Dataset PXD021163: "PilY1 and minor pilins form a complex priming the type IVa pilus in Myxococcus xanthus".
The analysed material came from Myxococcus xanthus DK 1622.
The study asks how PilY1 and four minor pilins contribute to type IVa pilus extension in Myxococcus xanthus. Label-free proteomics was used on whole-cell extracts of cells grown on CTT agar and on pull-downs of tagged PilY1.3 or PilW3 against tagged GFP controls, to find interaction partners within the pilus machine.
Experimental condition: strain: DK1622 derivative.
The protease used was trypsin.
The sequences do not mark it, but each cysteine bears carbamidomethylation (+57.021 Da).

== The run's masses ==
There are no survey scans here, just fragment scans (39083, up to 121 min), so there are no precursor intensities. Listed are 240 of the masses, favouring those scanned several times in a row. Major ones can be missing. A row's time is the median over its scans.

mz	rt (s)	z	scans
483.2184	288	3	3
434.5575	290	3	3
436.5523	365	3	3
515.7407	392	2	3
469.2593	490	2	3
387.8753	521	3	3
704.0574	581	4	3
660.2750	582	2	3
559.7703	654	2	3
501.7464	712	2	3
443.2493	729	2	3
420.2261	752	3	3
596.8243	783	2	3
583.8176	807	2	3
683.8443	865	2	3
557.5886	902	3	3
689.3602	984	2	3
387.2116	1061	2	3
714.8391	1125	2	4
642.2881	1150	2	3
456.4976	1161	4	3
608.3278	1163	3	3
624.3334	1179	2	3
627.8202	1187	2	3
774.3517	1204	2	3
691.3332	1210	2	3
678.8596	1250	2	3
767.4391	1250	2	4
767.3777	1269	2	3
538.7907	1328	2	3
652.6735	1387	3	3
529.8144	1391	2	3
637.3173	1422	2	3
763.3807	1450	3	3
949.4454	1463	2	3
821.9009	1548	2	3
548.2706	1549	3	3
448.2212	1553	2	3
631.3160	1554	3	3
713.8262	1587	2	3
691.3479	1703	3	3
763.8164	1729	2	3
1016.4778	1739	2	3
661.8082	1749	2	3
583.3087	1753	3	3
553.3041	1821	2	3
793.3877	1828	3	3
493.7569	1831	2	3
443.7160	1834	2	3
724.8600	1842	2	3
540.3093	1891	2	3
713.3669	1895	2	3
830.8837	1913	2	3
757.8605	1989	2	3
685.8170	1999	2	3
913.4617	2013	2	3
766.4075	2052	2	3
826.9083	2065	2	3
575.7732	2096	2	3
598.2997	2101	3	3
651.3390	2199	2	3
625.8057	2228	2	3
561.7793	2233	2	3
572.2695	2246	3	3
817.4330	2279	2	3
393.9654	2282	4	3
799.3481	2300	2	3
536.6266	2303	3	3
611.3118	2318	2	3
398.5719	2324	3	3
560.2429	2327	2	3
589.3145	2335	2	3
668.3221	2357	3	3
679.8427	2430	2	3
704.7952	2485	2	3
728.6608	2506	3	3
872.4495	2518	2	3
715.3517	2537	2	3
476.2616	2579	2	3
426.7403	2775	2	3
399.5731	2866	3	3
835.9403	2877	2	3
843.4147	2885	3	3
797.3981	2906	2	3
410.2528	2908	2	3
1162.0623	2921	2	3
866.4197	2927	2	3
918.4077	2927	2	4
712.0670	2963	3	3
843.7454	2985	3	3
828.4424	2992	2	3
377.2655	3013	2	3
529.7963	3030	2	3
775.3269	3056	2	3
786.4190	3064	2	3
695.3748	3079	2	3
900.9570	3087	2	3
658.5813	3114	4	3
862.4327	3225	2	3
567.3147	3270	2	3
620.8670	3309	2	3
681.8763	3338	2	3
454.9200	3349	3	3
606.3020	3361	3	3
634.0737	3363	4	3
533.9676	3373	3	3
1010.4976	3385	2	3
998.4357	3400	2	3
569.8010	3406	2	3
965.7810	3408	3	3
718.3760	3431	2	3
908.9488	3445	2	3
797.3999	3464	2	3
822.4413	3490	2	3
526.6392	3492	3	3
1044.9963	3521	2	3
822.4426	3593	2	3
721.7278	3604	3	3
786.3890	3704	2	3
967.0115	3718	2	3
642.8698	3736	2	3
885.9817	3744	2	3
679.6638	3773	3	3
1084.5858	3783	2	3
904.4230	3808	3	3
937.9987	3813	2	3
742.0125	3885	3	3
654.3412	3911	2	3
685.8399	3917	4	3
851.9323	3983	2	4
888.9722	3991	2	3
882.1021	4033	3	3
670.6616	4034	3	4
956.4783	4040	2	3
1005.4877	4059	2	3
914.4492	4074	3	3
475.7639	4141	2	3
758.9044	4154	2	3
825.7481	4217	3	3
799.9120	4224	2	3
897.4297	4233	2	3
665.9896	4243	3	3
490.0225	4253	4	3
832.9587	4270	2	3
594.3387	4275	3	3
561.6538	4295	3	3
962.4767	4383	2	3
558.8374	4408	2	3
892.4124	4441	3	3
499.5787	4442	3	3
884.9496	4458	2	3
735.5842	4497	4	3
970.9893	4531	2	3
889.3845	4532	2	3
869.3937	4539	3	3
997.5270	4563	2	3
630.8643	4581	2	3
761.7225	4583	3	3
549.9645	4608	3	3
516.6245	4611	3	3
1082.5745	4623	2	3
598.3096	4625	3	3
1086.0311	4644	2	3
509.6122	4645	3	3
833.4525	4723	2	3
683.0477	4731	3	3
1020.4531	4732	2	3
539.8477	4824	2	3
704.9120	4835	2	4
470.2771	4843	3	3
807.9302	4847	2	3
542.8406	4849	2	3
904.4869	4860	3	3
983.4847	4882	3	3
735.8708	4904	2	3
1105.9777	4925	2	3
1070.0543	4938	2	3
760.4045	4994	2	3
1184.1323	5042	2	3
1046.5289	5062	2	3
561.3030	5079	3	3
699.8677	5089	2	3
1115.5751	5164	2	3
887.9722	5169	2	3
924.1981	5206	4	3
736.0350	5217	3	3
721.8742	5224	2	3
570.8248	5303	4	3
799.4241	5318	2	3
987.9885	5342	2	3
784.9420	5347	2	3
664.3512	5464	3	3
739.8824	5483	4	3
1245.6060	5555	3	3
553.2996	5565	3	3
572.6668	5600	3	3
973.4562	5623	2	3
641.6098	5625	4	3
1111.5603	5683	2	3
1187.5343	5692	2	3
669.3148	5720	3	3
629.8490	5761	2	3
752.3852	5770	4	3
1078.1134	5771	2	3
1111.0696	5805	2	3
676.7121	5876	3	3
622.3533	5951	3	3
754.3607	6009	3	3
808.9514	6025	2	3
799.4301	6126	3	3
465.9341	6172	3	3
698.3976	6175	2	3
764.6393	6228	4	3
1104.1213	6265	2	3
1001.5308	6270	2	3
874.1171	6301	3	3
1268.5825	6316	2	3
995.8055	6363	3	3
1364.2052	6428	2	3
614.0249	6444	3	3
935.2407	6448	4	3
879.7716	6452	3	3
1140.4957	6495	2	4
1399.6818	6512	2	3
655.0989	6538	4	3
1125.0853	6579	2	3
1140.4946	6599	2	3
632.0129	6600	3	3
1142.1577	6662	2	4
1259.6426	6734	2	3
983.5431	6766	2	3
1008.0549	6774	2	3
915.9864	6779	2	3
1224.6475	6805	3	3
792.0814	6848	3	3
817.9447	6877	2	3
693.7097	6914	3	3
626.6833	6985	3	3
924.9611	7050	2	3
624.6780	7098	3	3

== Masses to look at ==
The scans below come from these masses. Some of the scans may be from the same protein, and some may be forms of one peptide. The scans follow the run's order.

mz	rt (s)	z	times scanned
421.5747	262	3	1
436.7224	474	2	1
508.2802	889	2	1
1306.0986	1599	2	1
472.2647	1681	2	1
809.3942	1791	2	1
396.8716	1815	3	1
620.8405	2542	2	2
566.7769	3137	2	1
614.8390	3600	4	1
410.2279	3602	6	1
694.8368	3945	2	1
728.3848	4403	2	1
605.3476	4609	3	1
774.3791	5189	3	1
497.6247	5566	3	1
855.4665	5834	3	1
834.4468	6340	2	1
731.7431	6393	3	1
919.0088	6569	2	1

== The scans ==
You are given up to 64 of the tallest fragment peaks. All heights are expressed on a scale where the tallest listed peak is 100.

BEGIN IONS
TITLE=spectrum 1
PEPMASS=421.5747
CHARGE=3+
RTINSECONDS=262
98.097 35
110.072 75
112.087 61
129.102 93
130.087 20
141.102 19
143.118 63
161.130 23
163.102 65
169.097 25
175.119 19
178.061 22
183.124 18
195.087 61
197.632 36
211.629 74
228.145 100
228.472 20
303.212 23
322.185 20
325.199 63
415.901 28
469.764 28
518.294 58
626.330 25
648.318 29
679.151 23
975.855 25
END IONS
Peptide: RAPPPTGGTRPR, 90%
From: histidine kinase (MXAN_0461, Q1DF42)
Peak identities:
m/z 175.119: y1 +R
m/z 322.185: y6^2+
m/z 469.764: y9^2+ +PPT
m/z 518.294: y10^2+ +P
m/z 228.145: b2 +RA
m/z 325.199: b3 +P
m/z 163.102: b3^2+
m/z 211.629: b4^2+ +P
m/z 626.330: y6-NH3
m/z 415.901: precursor-NH3^3+
m/z 141.102: int. AP-CO
m/z 169.097: int. AP
m/z 112.087: imm(R-NH3)

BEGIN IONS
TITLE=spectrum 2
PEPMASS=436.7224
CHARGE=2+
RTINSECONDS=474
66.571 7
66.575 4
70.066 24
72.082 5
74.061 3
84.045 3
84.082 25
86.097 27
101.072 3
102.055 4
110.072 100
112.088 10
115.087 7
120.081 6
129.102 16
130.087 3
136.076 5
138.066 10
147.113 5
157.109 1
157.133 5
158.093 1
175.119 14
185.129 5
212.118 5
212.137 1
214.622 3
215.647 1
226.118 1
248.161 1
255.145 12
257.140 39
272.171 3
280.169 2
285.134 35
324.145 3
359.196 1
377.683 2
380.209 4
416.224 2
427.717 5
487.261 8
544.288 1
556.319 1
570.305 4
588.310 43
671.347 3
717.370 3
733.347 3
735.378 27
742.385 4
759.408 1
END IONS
Peptide: HFTAGSPR, 99%
From: TonB-dependent receptor (MXAN_7331, Q1CVX9)
Peak identities:
m/z 175.119: y1 +R
m/z 272.171: y2 +P
m/z 416.224: y4 +GS
m/z 487.261: y5 +A
m/z 588.310: y6 +T
m/z 735.378: y7 +F
m/z 285.134: b2 +HF
m/z 157.109: y1-H2O
m/z 158.093: y1-NH3
m/z 255.145: y2-NH3
m/z 570.305: y6-H2O
m/z 717.370: y7-H2O
m/z 257.140: a2
m/z 427.717: precursor-H2O^2+
m/z 70.066: imm(P)
m/z 74.061: imm(T)
m/z 110.072: imm(H)
m/z 112.088: imm(R-NH3)
m/z 120.081: imm(F)

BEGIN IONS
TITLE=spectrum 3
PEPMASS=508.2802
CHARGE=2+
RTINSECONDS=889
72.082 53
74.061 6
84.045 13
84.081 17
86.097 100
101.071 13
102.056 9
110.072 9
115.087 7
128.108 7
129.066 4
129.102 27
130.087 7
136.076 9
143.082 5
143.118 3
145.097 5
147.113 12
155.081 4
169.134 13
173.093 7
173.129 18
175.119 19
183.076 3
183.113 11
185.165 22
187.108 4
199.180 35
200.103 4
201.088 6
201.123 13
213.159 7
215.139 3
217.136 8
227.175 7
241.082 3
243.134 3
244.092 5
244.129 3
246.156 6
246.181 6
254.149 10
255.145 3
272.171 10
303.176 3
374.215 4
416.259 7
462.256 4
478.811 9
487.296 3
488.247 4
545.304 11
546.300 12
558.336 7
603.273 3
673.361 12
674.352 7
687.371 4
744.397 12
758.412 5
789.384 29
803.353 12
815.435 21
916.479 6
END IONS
Peptide: VTAAQEAVAR, 99%
From: O-antigen biosynthesis protein RfbC (rfbC, Q50864)
Peak identities:
m/z 175.119: y1 +R
m/z 246.156: y2 +A
m/z 416.259: y4 +AV
m/z 545.304: y5 +E
m/z 673.361: y6 +Q
m/z 744.397: y7 +A
m/z 815.435: y8 +A
m/z 916.479: y9 +T
m/z 201.123: b2 +VT
m/z 183.113: b2-H2O
m/z 254.149: b3-H2O
m/z 173.129: a2
m/z 244.129: int. TAA
m/z 72.082: imm(V)
m/z 74.061: imm(T)
m/z 84.045: imm(E-H2O)
m/z 101.071: imm(Q)
m/z 102.056: imm(E)

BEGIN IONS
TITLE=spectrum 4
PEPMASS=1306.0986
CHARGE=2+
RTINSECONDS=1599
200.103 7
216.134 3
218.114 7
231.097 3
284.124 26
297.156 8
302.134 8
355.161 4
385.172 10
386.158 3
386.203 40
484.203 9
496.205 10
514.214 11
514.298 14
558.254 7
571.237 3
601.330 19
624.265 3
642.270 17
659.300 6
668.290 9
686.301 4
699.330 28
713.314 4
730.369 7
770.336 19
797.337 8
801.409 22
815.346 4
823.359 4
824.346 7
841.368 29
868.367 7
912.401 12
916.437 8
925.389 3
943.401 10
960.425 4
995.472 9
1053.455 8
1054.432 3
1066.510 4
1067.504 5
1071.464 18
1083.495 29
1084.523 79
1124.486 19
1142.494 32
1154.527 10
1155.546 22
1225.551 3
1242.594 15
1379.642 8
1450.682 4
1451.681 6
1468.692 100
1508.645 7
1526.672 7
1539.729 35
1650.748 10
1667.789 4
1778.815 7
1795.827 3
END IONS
Peptide: none found
A peptide near this m/z would explain some peaks: TEAPADTEQQAPESAPADAESKPAQA, 2+, precursor 1305.59. Ions: y2 218.114, b2 231.097, b3 302.134, y4 386.203, y5 514.298, y6 601.330, b7 686.301, y7 730.369, y8 801.409, b8 815.346, y9 916.437, b9 943.401, b10 1071.464, y11 1084.523, b11 1142.494, y13 1242.594, y15 1468.692, y16 1539.729, y17 1667.789

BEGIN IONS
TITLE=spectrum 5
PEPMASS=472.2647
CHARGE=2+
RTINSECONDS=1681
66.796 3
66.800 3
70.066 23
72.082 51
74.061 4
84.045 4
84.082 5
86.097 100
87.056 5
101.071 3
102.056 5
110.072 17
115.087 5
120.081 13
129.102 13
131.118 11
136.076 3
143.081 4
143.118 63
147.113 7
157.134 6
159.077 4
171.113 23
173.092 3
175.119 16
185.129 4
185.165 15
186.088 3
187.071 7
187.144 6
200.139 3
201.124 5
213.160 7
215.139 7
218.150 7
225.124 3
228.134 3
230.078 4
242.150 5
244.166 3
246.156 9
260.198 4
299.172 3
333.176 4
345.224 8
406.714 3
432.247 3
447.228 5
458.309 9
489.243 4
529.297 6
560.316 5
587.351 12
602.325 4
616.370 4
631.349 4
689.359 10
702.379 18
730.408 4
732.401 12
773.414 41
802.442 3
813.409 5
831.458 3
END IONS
Peptide: AVGEELVAR, 55%; else LQDELVAR, 45%
From: RNA methyltransferase, TrmH family (MXAN_2416, Q1D9N7), if the peptide is right
Peak identities, assuming the first:
m/z 175.119: y1 +R
m/z 246.156: y2 +A
m/z 345.224: y3 +V
m/z 458.309: y4 +L
m/z 587.351: y5 +E
m/z 773.414: y7 +GE
m/z 171.113: b2 +AV
m/z 228.134: b3 +G
m/z 143.118: a2
m/z 200.139: a3
m/z 159.077: int. GE-CO
m/z 187.071: int. GE
m/z 72.082: imm(V)
m/z 84.045: imm(E-H2O)
m/z 86.097: imm(L/I)
m/z 102.056: imm(E)
Another precursor seems to contribute: LVTALGNTR, 2+, precursor 472.78. Ions: b2 213.160, y4 447.228, y5 560.316, y6 631.349, y7 732.401

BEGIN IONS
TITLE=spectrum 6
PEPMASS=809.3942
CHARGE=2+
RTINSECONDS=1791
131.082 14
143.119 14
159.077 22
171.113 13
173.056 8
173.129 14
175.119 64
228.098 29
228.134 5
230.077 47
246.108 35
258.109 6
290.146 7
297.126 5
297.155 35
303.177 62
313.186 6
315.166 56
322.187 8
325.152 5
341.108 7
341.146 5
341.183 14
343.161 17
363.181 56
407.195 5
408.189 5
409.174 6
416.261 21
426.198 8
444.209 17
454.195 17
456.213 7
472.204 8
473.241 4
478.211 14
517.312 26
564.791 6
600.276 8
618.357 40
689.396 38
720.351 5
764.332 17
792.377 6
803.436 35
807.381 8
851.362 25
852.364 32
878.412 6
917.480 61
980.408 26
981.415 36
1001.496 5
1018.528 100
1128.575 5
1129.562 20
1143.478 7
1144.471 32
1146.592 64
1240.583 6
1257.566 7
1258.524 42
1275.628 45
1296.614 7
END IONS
Peptide: GDGLEQTNNATTLGAR, 99%
From: TonB-dependent receptor (MXAN_7331, Q1CVX9)
Peak identities:
m/z 175.119: y1 +R
m/z 303.177: y3 +GA
m/z 416.261: y4 +L
m/z 517.312: y5 +T
m/z 618.357: y6 +T
m/z 689.396: y7 +A
m/z 803.436: y8 +N
m/z 917.480: y9 +N
m/z 1018.528: y10 +T
m/z 1146.592: y11 +Q
m/z 1275.628: y12 +E
m/z 173.056: b2 +GD
m/z 230.077: b3 +G
m/z 343.161: b4 +L
m/z 472.204: b5 +E
m/z 1001.496: y10-NH3
m/z 1128.575: y11-H2O
m/z 1129.562: y11-NH3
m/z 564.791: y11-H2O^2+
m/z 325.152: b4-H2O
m/z 454.195: b5-H2O
m/z 315.166: a4
m/z 444.209: a5
m/z 143.119: int. GL-CO
m/z 171.113: int. GL
m/z 258.109: int. EQ

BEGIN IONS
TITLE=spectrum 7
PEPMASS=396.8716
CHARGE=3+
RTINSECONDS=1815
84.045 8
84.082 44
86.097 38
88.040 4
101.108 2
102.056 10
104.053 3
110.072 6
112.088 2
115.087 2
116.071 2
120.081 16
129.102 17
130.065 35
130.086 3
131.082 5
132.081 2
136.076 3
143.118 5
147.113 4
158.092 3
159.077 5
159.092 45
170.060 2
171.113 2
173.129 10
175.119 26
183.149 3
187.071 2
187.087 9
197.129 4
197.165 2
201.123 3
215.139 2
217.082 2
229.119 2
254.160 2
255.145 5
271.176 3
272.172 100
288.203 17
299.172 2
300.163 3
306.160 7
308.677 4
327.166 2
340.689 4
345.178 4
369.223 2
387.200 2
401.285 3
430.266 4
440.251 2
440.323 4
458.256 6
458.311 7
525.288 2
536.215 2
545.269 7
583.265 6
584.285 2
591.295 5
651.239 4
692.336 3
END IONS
Peptide: KTDLWSADPR, 99%
From: histidine kinase (MXAN_0461, Q1DF42)
Peak identities:
m/z 175.119: y1 +R
m/z 272.172: y2 +P
m/z 387.200: y3 +D
m/z 545.269: y5 +SA
m/z 345.178: b3 +KTD
m/z 158.092: y1-NH3
m/z 254.160: y2-H2O
m/z 255.145: y2-NH3
m/z 327.166: b3-H2O
m/z 440.251: b4-H2O
m/z 101.108: a1
m/z 131.082: int. SA-CO
m/z 159.077: int. SA
m/z 187.071: int. AD
m/z 201.123: int. DL-CO
m/z 217.082: int. TD
m/z 229.119: int. DL
m/z 84.082: imm(K-NH3)
m/z 86.097: imm(L/I)
m/z 88.040: imm(D)
m/z 112.088: imm(R-NH3)
m/z 159.092: imm(W)

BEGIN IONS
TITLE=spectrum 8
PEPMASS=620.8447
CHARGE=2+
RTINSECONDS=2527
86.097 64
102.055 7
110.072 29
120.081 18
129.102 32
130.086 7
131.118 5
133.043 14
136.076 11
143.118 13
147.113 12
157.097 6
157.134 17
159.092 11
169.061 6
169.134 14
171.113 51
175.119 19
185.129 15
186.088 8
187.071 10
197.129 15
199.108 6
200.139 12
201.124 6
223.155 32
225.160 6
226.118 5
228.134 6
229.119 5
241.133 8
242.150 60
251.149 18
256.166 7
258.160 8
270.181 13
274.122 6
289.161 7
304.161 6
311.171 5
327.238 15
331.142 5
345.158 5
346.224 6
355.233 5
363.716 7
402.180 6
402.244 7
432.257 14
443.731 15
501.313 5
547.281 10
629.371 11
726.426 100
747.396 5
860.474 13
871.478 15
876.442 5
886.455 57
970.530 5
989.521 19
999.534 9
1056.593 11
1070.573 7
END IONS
Peptide: VAAICPGAVGAVR, 99%
From: O-antigen biosynthesis protein RfbC (rfbC, Q50864)
Peak identities:
m/z 175.119: y1 +R
m/z 402.244: y4 +GAV
m/z 501.313: y5 +V
m/z 629.371: y7 +GA
m/z 726.426: y8 +P
m/z 363.716: y8^2+
m/z 886.455: y9 +C
m/z 443.731: y9^2+
m/z 999.534: y10 +I
m/z 1070.573: y11 +A
m/z 171.113: b2 +VA
m/z 242.150: b3 +A
m/z 355.233: b4 +I
m/z 143.118: a2
m/z 327.238: a4
m/z 129.102: int. VG-CO
m/z 157.097: int. VG
m/z 157.134: int. AI-CO
m/z 185.129: int. AI
m/z 226.118: int. PGA
m/z 228.134: int. GAV
m/z 256.166: int. AAI
m/z 274.122: int. IC
m/z 345.158: int. AIC
m/z 86.097: imm(L/I)
m/z 133.043: imm(C(cam))

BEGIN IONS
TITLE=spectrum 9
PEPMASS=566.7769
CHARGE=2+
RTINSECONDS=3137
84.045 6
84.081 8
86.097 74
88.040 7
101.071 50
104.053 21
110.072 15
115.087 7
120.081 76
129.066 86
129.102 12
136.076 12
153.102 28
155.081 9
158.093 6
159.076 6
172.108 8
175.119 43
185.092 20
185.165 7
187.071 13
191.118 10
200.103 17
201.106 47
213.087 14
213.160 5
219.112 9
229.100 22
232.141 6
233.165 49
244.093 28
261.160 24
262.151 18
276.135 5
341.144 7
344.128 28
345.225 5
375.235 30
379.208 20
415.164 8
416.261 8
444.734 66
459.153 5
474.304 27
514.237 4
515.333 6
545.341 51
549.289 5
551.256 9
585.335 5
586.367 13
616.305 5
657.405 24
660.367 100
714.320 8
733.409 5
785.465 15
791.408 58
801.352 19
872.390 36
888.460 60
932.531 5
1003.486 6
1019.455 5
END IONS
Peptide: LFASYGDGFR, 98%
From: TonB-dependent receptor (MXAN_7331, Q1CVX9)
Peak identities:
m/z 175.119: y1 +R
m/z 379.208: y3 +GF
m/z 551.256: y5 +GD
m/z 276.135: y5^2+
m/z 714.320: y6 +Y
m/z 801.352: y7 +S
m/z 872.390: y8 +A
m/z 1019.455: y9 +F
m/z 261.160: b2 +LF
m/z 158.093: y1-NH3
m/z 233.165: a2
m/z 86.097: imm(L/I)
m/z 88.040: imm(D)
m/z 120.081: imm(F)
m/z 136.076: imm(Y)
Another precursor seems to contribute: GADPMDAVLSR, 2+, precursor 566.28. Ions: b2 129.066, b3 244.093, y2 262.151, b4 341.144, y3 375.235, y4 474.304, y5 545.341, y6 660.367, y7 791.408, y8 888.460, y9 1003.486

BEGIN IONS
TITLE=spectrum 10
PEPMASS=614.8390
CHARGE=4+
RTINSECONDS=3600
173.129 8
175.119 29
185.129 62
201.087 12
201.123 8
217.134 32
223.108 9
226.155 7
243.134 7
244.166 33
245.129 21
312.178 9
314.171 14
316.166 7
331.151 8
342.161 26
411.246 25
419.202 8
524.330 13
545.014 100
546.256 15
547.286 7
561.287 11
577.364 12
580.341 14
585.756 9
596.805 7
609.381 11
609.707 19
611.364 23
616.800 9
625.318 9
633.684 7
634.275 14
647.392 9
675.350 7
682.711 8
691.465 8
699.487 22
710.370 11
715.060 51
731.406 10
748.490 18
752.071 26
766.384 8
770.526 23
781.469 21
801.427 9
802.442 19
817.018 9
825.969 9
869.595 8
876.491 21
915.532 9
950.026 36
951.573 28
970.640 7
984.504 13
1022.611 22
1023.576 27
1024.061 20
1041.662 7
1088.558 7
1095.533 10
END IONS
Peptide: ALEPFFTTRPHHAGLGLSIVHR, 99%
From: histidine kinase (MXAN_0461, Q1DF42)
Peak identities:
m/z 175.119: y1 +R
m/z 312.178: y2 +H
m/z 411.246: y3 +V
m/z 524.330: y4 +I
m/z 611.364: y5 +S
m/z 781.469: y7 +GL
m/z 951.573: y9 +GL
m/z 1022.611: y10 +A
m/z 580.341: y11^2+ +H
m/z 825.969: y15^2+
m/z 876.491: y16^2+ +T
m/z 950.026: y17^2+ +F
m/z 633.684: y17^3+
m/z 715.060: y19^3+ +PF
m/z 185.129: b2 +AL
m/z 314.171: b3 +E
Another precursor seems to contribute: NPHNVLKATVAGLKLLR, 3+, precursor 615.38. Ions: y6 699.487, y7 770.526, y8 869.595, y9 970.640

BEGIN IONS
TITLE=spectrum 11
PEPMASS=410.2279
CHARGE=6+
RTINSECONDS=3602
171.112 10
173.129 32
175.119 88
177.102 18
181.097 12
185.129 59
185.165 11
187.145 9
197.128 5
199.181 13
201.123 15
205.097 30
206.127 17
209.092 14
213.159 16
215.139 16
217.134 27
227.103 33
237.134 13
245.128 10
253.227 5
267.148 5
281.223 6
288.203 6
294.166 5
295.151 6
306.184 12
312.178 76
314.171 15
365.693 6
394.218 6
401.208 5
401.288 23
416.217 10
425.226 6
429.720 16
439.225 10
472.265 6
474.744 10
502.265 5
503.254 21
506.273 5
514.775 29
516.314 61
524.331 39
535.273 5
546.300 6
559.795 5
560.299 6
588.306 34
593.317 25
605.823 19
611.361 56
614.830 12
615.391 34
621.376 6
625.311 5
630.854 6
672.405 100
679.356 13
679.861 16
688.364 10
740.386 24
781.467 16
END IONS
The same neutral mass as scan 10, in a different charge state and at about the same time. Shared peaks include scan 10's b2, b3, y1, y2, y4, y5 and y7.
Peptide: ALEPFFTTRPHHAGLGLSIVHR, 90%
From: histidine kinase (MXAN_0461, Q1DF42)
Peak identities:
m/z 175.119: y1 +R
m/z 312.178: y2 +H
m/z 206.127: y3^2+ +V
m/z 524.331: y4 +I
m/z 611.361: y5 +S
m/z 306.184: y5^2+
m/z 781.467: y7 +GL
m/z 185.129: b2 +AL
m/z 314.171: b3 +E
m/z 294.166: y2-H2O
m/z 295.151: y2-NH3
m/z 394.218: y3-NH3
m/z 506.273: int. FTTR

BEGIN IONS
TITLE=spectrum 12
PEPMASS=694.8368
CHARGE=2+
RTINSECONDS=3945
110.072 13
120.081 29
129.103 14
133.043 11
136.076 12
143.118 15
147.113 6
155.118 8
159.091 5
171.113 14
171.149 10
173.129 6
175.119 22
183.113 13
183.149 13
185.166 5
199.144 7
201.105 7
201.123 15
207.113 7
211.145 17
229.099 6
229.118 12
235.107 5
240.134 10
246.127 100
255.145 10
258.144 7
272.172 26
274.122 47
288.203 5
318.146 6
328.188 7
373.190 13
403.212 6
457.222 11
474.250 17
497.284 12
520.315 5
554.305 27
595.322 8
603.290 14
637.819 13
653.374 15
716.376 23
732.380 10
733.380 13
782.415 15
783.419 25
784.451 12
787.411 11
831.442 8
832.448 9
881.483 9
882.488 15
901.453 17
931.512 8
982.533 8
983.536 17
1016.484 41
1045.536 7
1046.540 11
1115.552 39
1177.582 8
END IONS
Peptide: CLVDNALEAMPR, 99%
From: histidine kinase (MXAN_0461, Q1DF42)
Peak identities:
m/z 175.119: y1 +R
m/z 272.172: y2 +P
m/z 403.212: y3 +M
m/z 474.250: y4 +A
m/z 603.290: y5 +E
m/z 716.376: y6 +L
m/z 787.411: y7 +A
m/z 901.453: y8 +N
m/z 1016.484: y9 +D
m/z 1115.552: y10 +V
m/z 274.122: b2 +CL
m/z 373.190: b3 +V
m/z 255.145: y2-NH3
m/z 457.222: y4-NH3
m/z 133.043: a1
m/z 246.127: a2
m/z 201.105: int. MP-CO
m/z 229.099: int. MP
m/z 328.188: int. LVD

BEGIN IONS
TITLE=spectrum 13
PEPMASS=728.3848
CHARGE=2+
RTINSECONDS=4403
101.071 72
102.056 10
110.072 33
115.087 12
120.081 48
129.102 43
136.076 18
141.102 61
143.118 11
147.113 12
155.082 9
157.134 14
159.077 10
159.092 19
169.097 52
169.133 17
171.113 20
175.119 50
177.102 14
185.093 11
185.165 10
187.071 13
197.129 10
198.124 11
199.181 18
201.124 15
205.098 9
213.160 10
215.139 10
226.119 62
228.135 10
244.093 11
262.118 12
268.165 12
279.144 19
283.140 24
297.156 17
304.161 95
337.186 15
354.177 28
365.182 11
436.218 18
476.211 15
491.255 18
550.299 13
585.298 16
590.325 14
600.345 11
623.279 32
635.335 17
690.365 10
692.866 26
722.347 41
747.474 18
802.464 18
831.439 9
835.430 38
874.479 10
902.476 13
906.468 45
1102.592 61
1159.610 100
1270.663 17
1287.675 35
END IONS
Peptide: APQGPVALVFGDER, 99%
From: RNA methyltransferase, TrmH family (MXAN_2416, Q1D9N7)
Peak identities:
m/z 175.119: y1 +R
m/z 304.161: y2 +E
m/z 476.211: y4 +GD
m/z 623.279: y5 +F
m/z 722.347: y6 +V
m/z 835.430: y7 +L
m/z 906.468: y8 +A
m/z 1102.592: y10 +PV
m/z 1159.610: y11 +G
m/z 1287.675: y12 +Q
m/z 692.866: y13^2+ +P
m/z 169.097: b2 +AP
m/z 297.156: b3 +Q
m/z 354.177: b4 +G
m/z 550.299: b6 +PV
m/z 635.335: y12-H2O^2+
m/z 279.144: b3-H2O
m/z 141.102: a2
m/z 143.118: int. VA-CO
m/z 155.082: int. GP
m/z 169.133: int. PV-CO
m/z 171.113: int. VA
m/z 177.102: int. FG-CO
m/z 185.165: int. LV-CO
m/z 197.129: int. PV
m/z 198.124: int. PQ-CO
m/z 205.098: int. FG
m/z 213.160: int. LV
m/z 226.119: int. PQ
m/z 268.165: int. PVA
m/z 283.140: int. PQG
m/z 101.071: imm(Q)
m/z 102.056: imm(E)
m/z 120.081: imm(F)

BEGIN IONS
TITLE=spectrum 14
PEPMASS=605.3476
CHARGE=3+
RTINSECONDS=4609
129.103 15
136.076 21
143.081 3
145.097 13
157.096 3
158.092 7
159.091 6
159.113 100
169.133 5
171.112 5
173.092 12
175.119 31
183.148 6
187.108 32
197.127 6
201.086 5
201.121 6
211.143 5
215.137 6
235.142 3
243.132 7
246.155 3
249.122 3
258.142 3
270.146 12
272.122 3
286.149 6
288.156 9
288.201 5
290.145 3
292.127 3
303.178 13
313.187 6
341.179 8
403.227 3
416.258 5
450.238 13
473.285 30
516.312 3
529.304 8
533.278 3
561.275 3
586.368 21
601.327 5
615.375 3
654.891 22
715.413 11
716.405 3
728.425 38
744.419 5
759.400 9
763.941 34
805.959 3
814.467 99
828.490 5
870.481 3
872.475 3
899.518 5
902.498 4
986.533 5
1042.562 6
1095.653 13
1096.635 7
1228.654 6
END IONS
Peptide: SVTAFGRPVALELGLGAR, 99%
From: TonB-dependent receptor (MXAN_7331, Q1CVX9)
Peak identities:
m/z 175.119: y1 +R
m/z 246.155: y2 +A
m/z 303.178: y3 +G
m/z 416.258: y4 +L
m/z 473.285: y5 +G
m/z 586.368: y6 +L
m/z 715.413: y7 +E
m/z 828.490: y8 +L
m/z 899.518: y9 +A
m/z 1095.653: y11 +PV
m/z 654.891: y13^2+ +GR
m/z 728.425: y14^2+ +F
m/z 763.941: y15^2+ +A
m/z 814.467: y16^2+ +T
m/z 187.108: b2 +SV
m/z 288.156: b3 +T
m/z 986.533: b10
m/z 1228.654: b12 +LE
m/z 158.092: y1-NH3
m/z 286.149: y3-NH3
m/z 805.959: y16-NH3^2+
m/z 270.146: b3-H2O
m/z 341.179: b4-H2O
m/z 159.113: a2
m/z 145.097: int. TA-CO
m/z 169.133: int. PV-CO
m/z 171.112: int. VA
m/z 173.092: int. TA
m/z 197.127: int. PV
m/z 201.121: int. VT
m/z 215.137: int. LE-CO
m/z 243.132: int. LE
Another precursor seems to contribute: AAETLAADGISAEVIDLR, 3+, precursor 605.66. Ions: b2 143.081, b3 272.122, y2 288.201, y3 403.227, y4 516.312, y8 902.498

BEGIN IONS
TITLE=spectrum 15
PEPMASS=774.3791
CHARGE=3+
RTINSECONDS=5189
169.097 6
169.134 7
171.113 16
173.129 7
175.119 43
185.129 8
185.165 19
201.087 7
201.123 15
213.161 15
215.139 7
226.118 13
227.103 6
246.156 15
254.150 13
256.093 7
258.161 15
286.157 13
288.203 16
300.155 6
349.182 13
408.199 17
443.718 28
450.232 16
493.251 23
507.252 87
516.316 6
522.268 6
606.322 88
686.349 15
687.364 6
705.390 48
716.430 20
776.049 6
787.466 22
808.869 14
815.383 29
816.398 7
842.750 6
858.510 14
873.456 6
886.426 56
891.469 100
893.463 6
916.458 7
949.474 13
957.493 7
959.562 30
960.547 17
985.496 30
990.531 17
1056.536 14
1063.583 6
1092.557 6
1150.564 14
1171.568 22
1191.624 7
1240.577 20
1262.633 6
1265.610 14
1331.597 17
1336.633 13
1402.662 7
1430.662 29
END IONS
Peptide: RADTLEEAVADCVWVVGTSSR, 99%
From: RNA methyltransferase, TrmH family (MXAN_2416, Q1D9N7)
Peak identities:
m/z 175.119: y1 +R
m/z 349.182: y3 +SS
m/z 450.232: y4 +T
m/z 507.252: y5 +G
m/z 606.322: y6 +V
m/z 705.390: y7 +V
m/z 891.469: y8 +W
m/z 990.531: y9 +V
m/z 1150.564: y10 +C
m/z 1265.610: y11 +D
m/z 1336.633: y12 +A
m/z 686.349: b6
m/z 815.383: b7 +E
m/z 408.199: b7^2+
m/z 886.426: b8 +A
m/z 443.718: b8^2+
m/z 985.496: b9 +V
m/z 493.251: b9^2+
m/z 1056.536: b10 +A
m/z 1171.568: b11 +D
m/z 1331.597: b12 +C
m/z 1430.662: b13 +V
m/z 808.869: b14^2+ +W
m/z 873.456: y8-H2O
m/z 1402.662: a13
m/z 171.113: int. AV
m/z 201.087: int. EA
m/z 215.139: int. TL
m/z 258.161: int. VW-CO
m/z 286.157: int. VW
m/z 300.155: int. EAV

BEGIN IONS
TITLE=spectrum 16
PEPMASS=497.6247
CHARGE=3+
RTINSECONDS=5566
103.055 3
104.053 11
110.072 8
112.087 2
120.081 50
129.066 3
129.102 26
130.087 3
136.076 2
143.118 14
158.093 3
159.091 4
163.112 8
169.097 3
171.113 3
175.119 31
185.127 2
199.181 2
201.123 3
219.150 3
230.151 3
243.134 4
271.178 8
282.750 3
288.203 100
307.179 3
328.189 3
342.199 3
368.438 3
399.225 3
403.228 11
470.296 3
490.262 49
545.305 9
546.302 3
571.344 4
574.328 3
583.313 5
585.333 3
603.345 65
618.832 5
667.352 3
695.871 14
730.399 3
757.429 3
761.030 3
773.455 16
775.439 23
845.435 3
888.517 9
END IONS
Peptide: TKLEVFGILSDLR, 98%
From: TonB-dependent receptor (MXAN_7331, Q1CVX9)
Peak identities:
m/z 175.119: y1 +R
m/z 288.203: y2 +L
m/z 403.228: y3 +D
m/z 490.262: y4 +S
m/z 603.345: y5 +L
m/z 773.455: y7 +GI
m/z 230.151: b2 +TK
m/z 571.344: b5 +LEV
m/z 775.439: b7 +FG
m/z 888.517: b8 +I
m/z 158.093: y1-NH3
m/z 271.178: y2-NH3
m/z 585.333: y5-H2O
m/z 757.429: b7-H2O
m/z 143.118: int. GI-CO
m/z 171.113: int. GI
m/z 201.123: int. LS
m/z 243.134: int. LE
m/z 470.296: int. KLEV
m/z 112.087: imm(R-NH3)
m/z 120.081: imm(F)

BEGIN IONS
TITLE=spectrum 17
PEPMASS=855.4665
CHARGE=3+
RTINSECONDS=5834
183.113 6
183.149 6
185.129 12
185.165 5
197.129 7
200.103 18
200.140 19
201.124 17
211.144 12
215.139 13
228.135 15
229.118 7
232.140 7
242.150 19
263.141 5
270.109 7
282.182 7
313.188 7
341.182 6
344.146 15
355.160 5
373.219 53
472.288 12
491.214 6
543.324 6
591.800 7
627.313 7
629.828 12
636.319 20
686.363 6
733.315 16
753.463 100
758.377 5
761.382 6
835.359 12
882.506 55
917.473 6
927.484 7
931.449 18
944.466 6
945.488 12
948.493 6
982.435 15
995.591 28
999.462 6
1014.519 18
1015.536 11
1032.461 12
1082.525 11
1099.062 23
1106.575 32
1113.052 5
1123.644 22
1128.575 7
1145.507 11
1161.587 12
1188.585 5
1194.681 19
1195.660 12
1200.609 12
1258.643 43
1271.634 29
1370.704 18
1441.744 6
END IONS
Peptide: ALGLRDDVSSWAVAQLEPLAVPTR, 99%
From: O-antigen biosynthesis protein RfbC (rfbC, Q50864)
Peak identities:
m/z 373.219: y3 +PTR
m/z 472.288: y4 +V
m/z 543.324: y5 +A
m/z 753.463: y7 +PL
m/z 882.506: y8 +E
m/z 995.591: y9 +L
m/z 1123.644: y10 +Q
m/z 1194.681: y11 +A
m/z 185.129: b2 +AL
m/z 242.150: b3 +G
m/z 927.484: b9
m/z 1014.519: b10 +S
m/z 1200.609: b11 +W
m/z 1271.634: b12 +A
m/z 636.319: b12^2+
m/z 1370.704: b13 +V
m/z 1441.744: b14 +A
m/z 228.135: y4-NH3^2+
m/z 591.800: b11-H2O^2+
m/z 627.313: b12-H2O^2+
m/z 183.149: int. PL-CO
m/z 197.129: int. VP
m/z 200.103: int. AQ
m/z 211.144: int. PL
m/z 282.182: int. PLA
m/z 313.188: int. AQL

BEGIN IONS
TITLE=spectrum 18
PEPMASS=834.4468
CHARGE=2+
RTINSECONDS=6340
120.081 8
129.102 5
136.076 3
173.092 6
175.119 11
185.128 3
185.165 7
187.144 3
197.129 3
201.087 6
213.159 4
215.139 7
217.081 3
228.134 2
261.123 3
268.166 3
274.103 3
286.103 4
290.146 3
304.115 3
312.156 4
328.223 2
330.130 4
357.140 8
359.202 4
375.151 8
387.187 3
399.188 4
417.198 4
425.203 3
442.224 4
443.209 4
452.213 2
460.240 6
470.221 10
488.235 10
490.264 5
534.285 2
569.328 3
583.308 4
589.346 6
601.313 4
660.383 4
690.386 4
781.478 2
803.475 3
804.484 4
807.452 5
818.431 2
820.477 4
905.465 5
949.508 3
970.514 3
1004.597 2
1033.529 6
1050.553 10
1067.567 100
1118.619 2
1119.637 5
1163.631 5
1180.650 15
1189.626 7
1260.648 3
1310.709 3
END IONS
Peptide: ASDTLLPYFAPFVAR, 99%
From: TonB-dependent receptor (MXAN_7331, Q1CVX9)
Peak identities:
m/z 175.119: y1 +R
m/z 589.346: y5
m/z 660.383: y6 +A
m/z 807.452: y7 +F
m/z 970.514: y8 +Y
m/z 1067.567: y9 +P
m/z 534.285: y9^2+
m/z 1180.650: y10 +L
m/z 274.103: b3 +ASD
m/z 375.151: b4 +T
m/z 488.235: b5 +L
m/z 601.313: b6 +L
m/z 1163.631: y10-NH3
m/z 357.140: b4-H2O
m/z 470.221: b5-H2O
m/z 583.308: b6-H2O
m/z 460.240: a5
m/z 187.144: int. TL-CO
m/z 197.129: int. TL-H2O
m/z 215.139: int. TL
m/z 217.081: int. DT
m/z 261.123: int. PY
m/z 286.103: int. SDT-H2O
m/z 304.115: int. SDT
m/z 328.223: int. TLL
m/z 417.198: int. SDTL
m/z 120.081: imm(F)
m/z 136.076: imm(Y)
Another precursor seems to contribute: VLDGAILVLCSVAGVQSQSITVDR, 3+, precursor 834.11. Ions: b2 213.159, y2 290.146, y4 490.264, b6 569.328, b8 781.478, y7 818.431, y8 905.465, y9 1033.529, y12 1260.648

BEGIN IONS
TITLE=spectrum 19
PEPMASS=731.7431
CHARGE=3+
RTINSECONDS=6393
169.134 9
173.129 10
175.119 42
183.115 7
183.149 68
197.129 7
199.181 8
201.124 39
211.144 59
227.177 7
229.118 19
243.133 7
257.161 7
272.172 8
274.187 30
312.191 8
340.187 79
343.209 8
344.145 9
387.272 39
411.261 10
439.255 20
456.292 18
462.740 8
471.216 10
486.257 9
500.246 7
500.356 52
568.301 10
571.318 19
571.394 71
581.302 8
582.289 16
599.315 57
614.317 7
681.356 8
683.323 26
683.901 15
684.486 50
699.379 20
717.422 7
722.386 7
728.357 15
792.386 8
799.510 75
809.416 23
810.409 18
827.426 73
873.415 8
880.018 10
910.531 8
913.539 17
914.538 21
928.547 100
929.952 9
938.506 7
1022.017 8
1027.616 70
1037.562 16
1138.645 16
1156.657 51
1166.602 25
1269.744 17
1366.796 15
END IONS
Peptide: DLKEQGGVPLEVEDLALLVR, 99%
From: histidine kinase (MXAN_0461, Q1DF42)
Peak identities:
m/z 175.119: y1 +R
m/z 274.187: y2 +V
m/z 387.272: y3 +L
m/z 500.356: y4 +L
m/z 571.394: y5 +A
m/z 799.510: y7 +DL
m/z 928.547: y8 +E
m/z 1027.616: y9 +V
m/z 1156.657: y10 +E
m/z 1269.744: y11 +L
m/z 1366.796: y12 +P
m/z 683.901: y12^2+
m/z 229.118: b2 +DL
m/z 486.257: b4 +KE
m/z 614.317: b5 +Q
m/z 728.357: b7 +GG
m/z 827.426: b8 +V
m/z 462.740: b9^2+ +P
m/z 1037.562: b10 +L
m/z 1166.602: b11 +E
m/z 257.161: y2-NH3
m/z 910.531: y8-H2O
m/z 1138.645: y10-H2O
m/z 340.187: b3-NH3
m/z 809.416: b8-H2O
m/z 201.124: a2
m/z 169.134: int. VP-CO
m/z 183.149: int. PL-CO
m/z 197.129: int. VP
m/z 199.181: int. LL-CO
m/z 211.144: int. PL
m/z 227.177: int. LL
m/z 243.133: int. LE
m/z 344.145: int. VED
m/z 439.255: int. VPLE
m/z 568.301: int. PLEVE
m/z 683.323: int. PLEVED

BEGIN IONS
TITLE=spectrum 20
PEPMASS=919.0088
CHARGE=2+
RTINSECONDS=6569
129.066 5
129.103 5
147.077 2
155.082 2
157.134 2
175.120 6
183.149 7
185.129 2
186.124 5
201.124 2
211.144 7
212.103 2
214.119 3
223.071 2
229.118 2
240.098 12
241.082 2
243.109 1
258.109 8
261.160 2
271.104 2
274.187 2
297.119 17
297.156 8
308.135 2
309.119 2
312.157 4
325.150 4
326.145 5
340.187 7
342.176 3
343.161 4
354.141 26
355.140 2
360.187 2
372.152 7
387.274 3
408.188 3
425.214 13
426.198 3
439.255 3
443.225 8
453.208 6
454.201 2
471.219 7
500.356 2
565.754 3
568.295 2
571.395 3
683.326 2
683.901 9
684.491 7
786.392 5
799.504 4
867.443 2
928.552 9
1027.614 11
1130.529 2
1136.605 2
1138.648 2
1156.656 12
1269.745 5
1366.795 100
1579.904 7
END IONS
Compared with scan 19, this peptide measures about 356.20 Da lighter. Shared peaks include scan 19's y5, y7, y8, y9, y10, y11, y12 and y12^2+. Shifted by that mass: scan 19's b5 to 258.109 (b2 here), b7 to 372.152 (b4 here), b8 to 471.219 (b5 here).
Peptide: EQGGVPLEVEDLALLVR, 99%
From: histidine kinase (MXAN_0461, Q1DF42)
Peak identities:
m/z 175.120: y1 +R
m/z 274.187: y2 +V
m/z 387.274: y3 +L
m/z 500.356: y4 +L
m/z 571.395: y5 +A
m/z 799.504: y7 +DL
m/z 928.552: y8 +E
m/z 1027.614: y9 +V
m/z 1156.656: y10 +E
m/z 1269.745: y11 +L
m/z 1366.795: y12 +P
m/z 683.901: y12^2+
m/z 1579.904: y15 +GGV
m/z 258.109: b2 +EQ
m/z 372.152: b4 +GG
m/z 471.219: b5 +V
m/z 1138.648: y10-H2O
m/z 240.098: b2-H2O
m/z 241.082: b2-NH3
m/z 297.119: b3-H2O
m/z 354.141: b4-H2O
m/z 453.208: b5-H2O
m/z 443.225: a5
m/z 157.134: int. LA-CO
m/z 183.149: int. PL-CO
m/z 185.129: int. LA
m/z 201.124: int. EV-CO
m/z 211.144: int. PL
m/z 214.119: int. GGV
m/z 229.118: int. EV
m/z 243.109: int. QGG
m/z 340.187: int. PLE
m/z 342.176: int. QGGV
m/z 439.255: int. VPLE
m/z 568.295: int. PLEVE
m/z 683.326: int. PLEVED

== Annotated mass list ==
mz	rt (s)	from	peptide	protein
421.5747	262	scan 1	RAPPPTGGTRPR	histidine kinase (Q1DF42)
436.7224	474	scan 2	HFTAGSPR	TonB-dependent receptor (Q1CVX9)
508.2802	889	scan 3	VTAAQEAVAR	rfbC
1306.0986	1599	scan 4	unknown	-
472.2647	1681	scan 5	AVGEELVAR (uncertain)	RNA methyltransferase, TrmH family (Q1D9N7), if the peptide is right
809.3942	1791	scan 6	GDGLEQTNNATTLGAR	TonB-dependent receptor (Q1CVX9)
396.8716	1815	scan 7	KTDLWSADPR	histidine kinase (Q1DF42)
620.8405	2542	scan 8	VAAICPGAVGAVR	rfbC
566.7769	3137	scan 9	LFASYGDGFR	TonB-dependent receptor (Q1CVX9)
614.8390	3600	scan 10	ALEPFFTTRPHHAGLGLSIVHR	histidine kinase (Q1DF42)
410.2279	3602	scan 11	ALEPFFTTRPHHAGLGLSIVHR	histidine kinase (Q1DF42)
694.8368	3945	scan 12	CLVDNALEAMPR	histidine kinase (Q1DF42)
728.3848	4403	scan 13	APQGPVALVFGDER	RNA methyltransferase, TrmH family (Q1D9N7)
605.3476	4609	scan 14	SVTAFGRPVALELGLGAR	TonB-dependent receptor (Q1CVX9)
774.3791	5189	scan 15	RADTLEEAVADCVWVVGTSSR	RNA methyltransferase, TrmH family (Q1D9N7)
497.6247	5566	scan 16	TKLEVFGILSDLR	TonB-dependent receptor (Q1CVX9)
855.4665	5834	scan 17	ALGLRDDVSSWAVAQLEPLAVPTR	rfbC
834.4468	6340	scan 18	ASDTLLPYFAPFVAR	TonB-dependent receptor (Q1CVX9)
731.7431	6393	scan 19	DLKEQGGVPLEVEDLALLVR	histidine kinase (Q1DF42)
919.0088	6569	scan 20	EQGGVPLEVEDLALLVR	histidine kinase (Q1DF42)

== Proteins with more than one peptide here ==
- Scans 1, 7, 10, 11, 12, 19 and 20: 6 peptides of histidine kinase (MXAN_0461, Q1DF42). These scans cover residues 46-55, 77-88, 113-144 and 178-199 of its 242 residues.
- Scans 2, 6, 9, 14, 16 and 18: 6 peptides of TonB-dependent receptor (MXAN_7331, Q1CVX9). These scans cover residues 406-418, 432-447, 453-470, 575-584, 678-692 and 786-793 of its 803 residues.
- Scans 3, 8 and 17: 3 peptides of O-antigen biosynthesis protein RfbC (rfbC, Q50864). These scans cover residues 141-164, 305-314 and 965-977 of its 1275 residues.
- Scans 13 and 15: 2 peptides of RNA methyltransferase, TrmH family (MXAN_2416, Q1D9N7). These scans cover residues 62-82 and 103-116 of its 240 residues. Scan 5 may belong here too.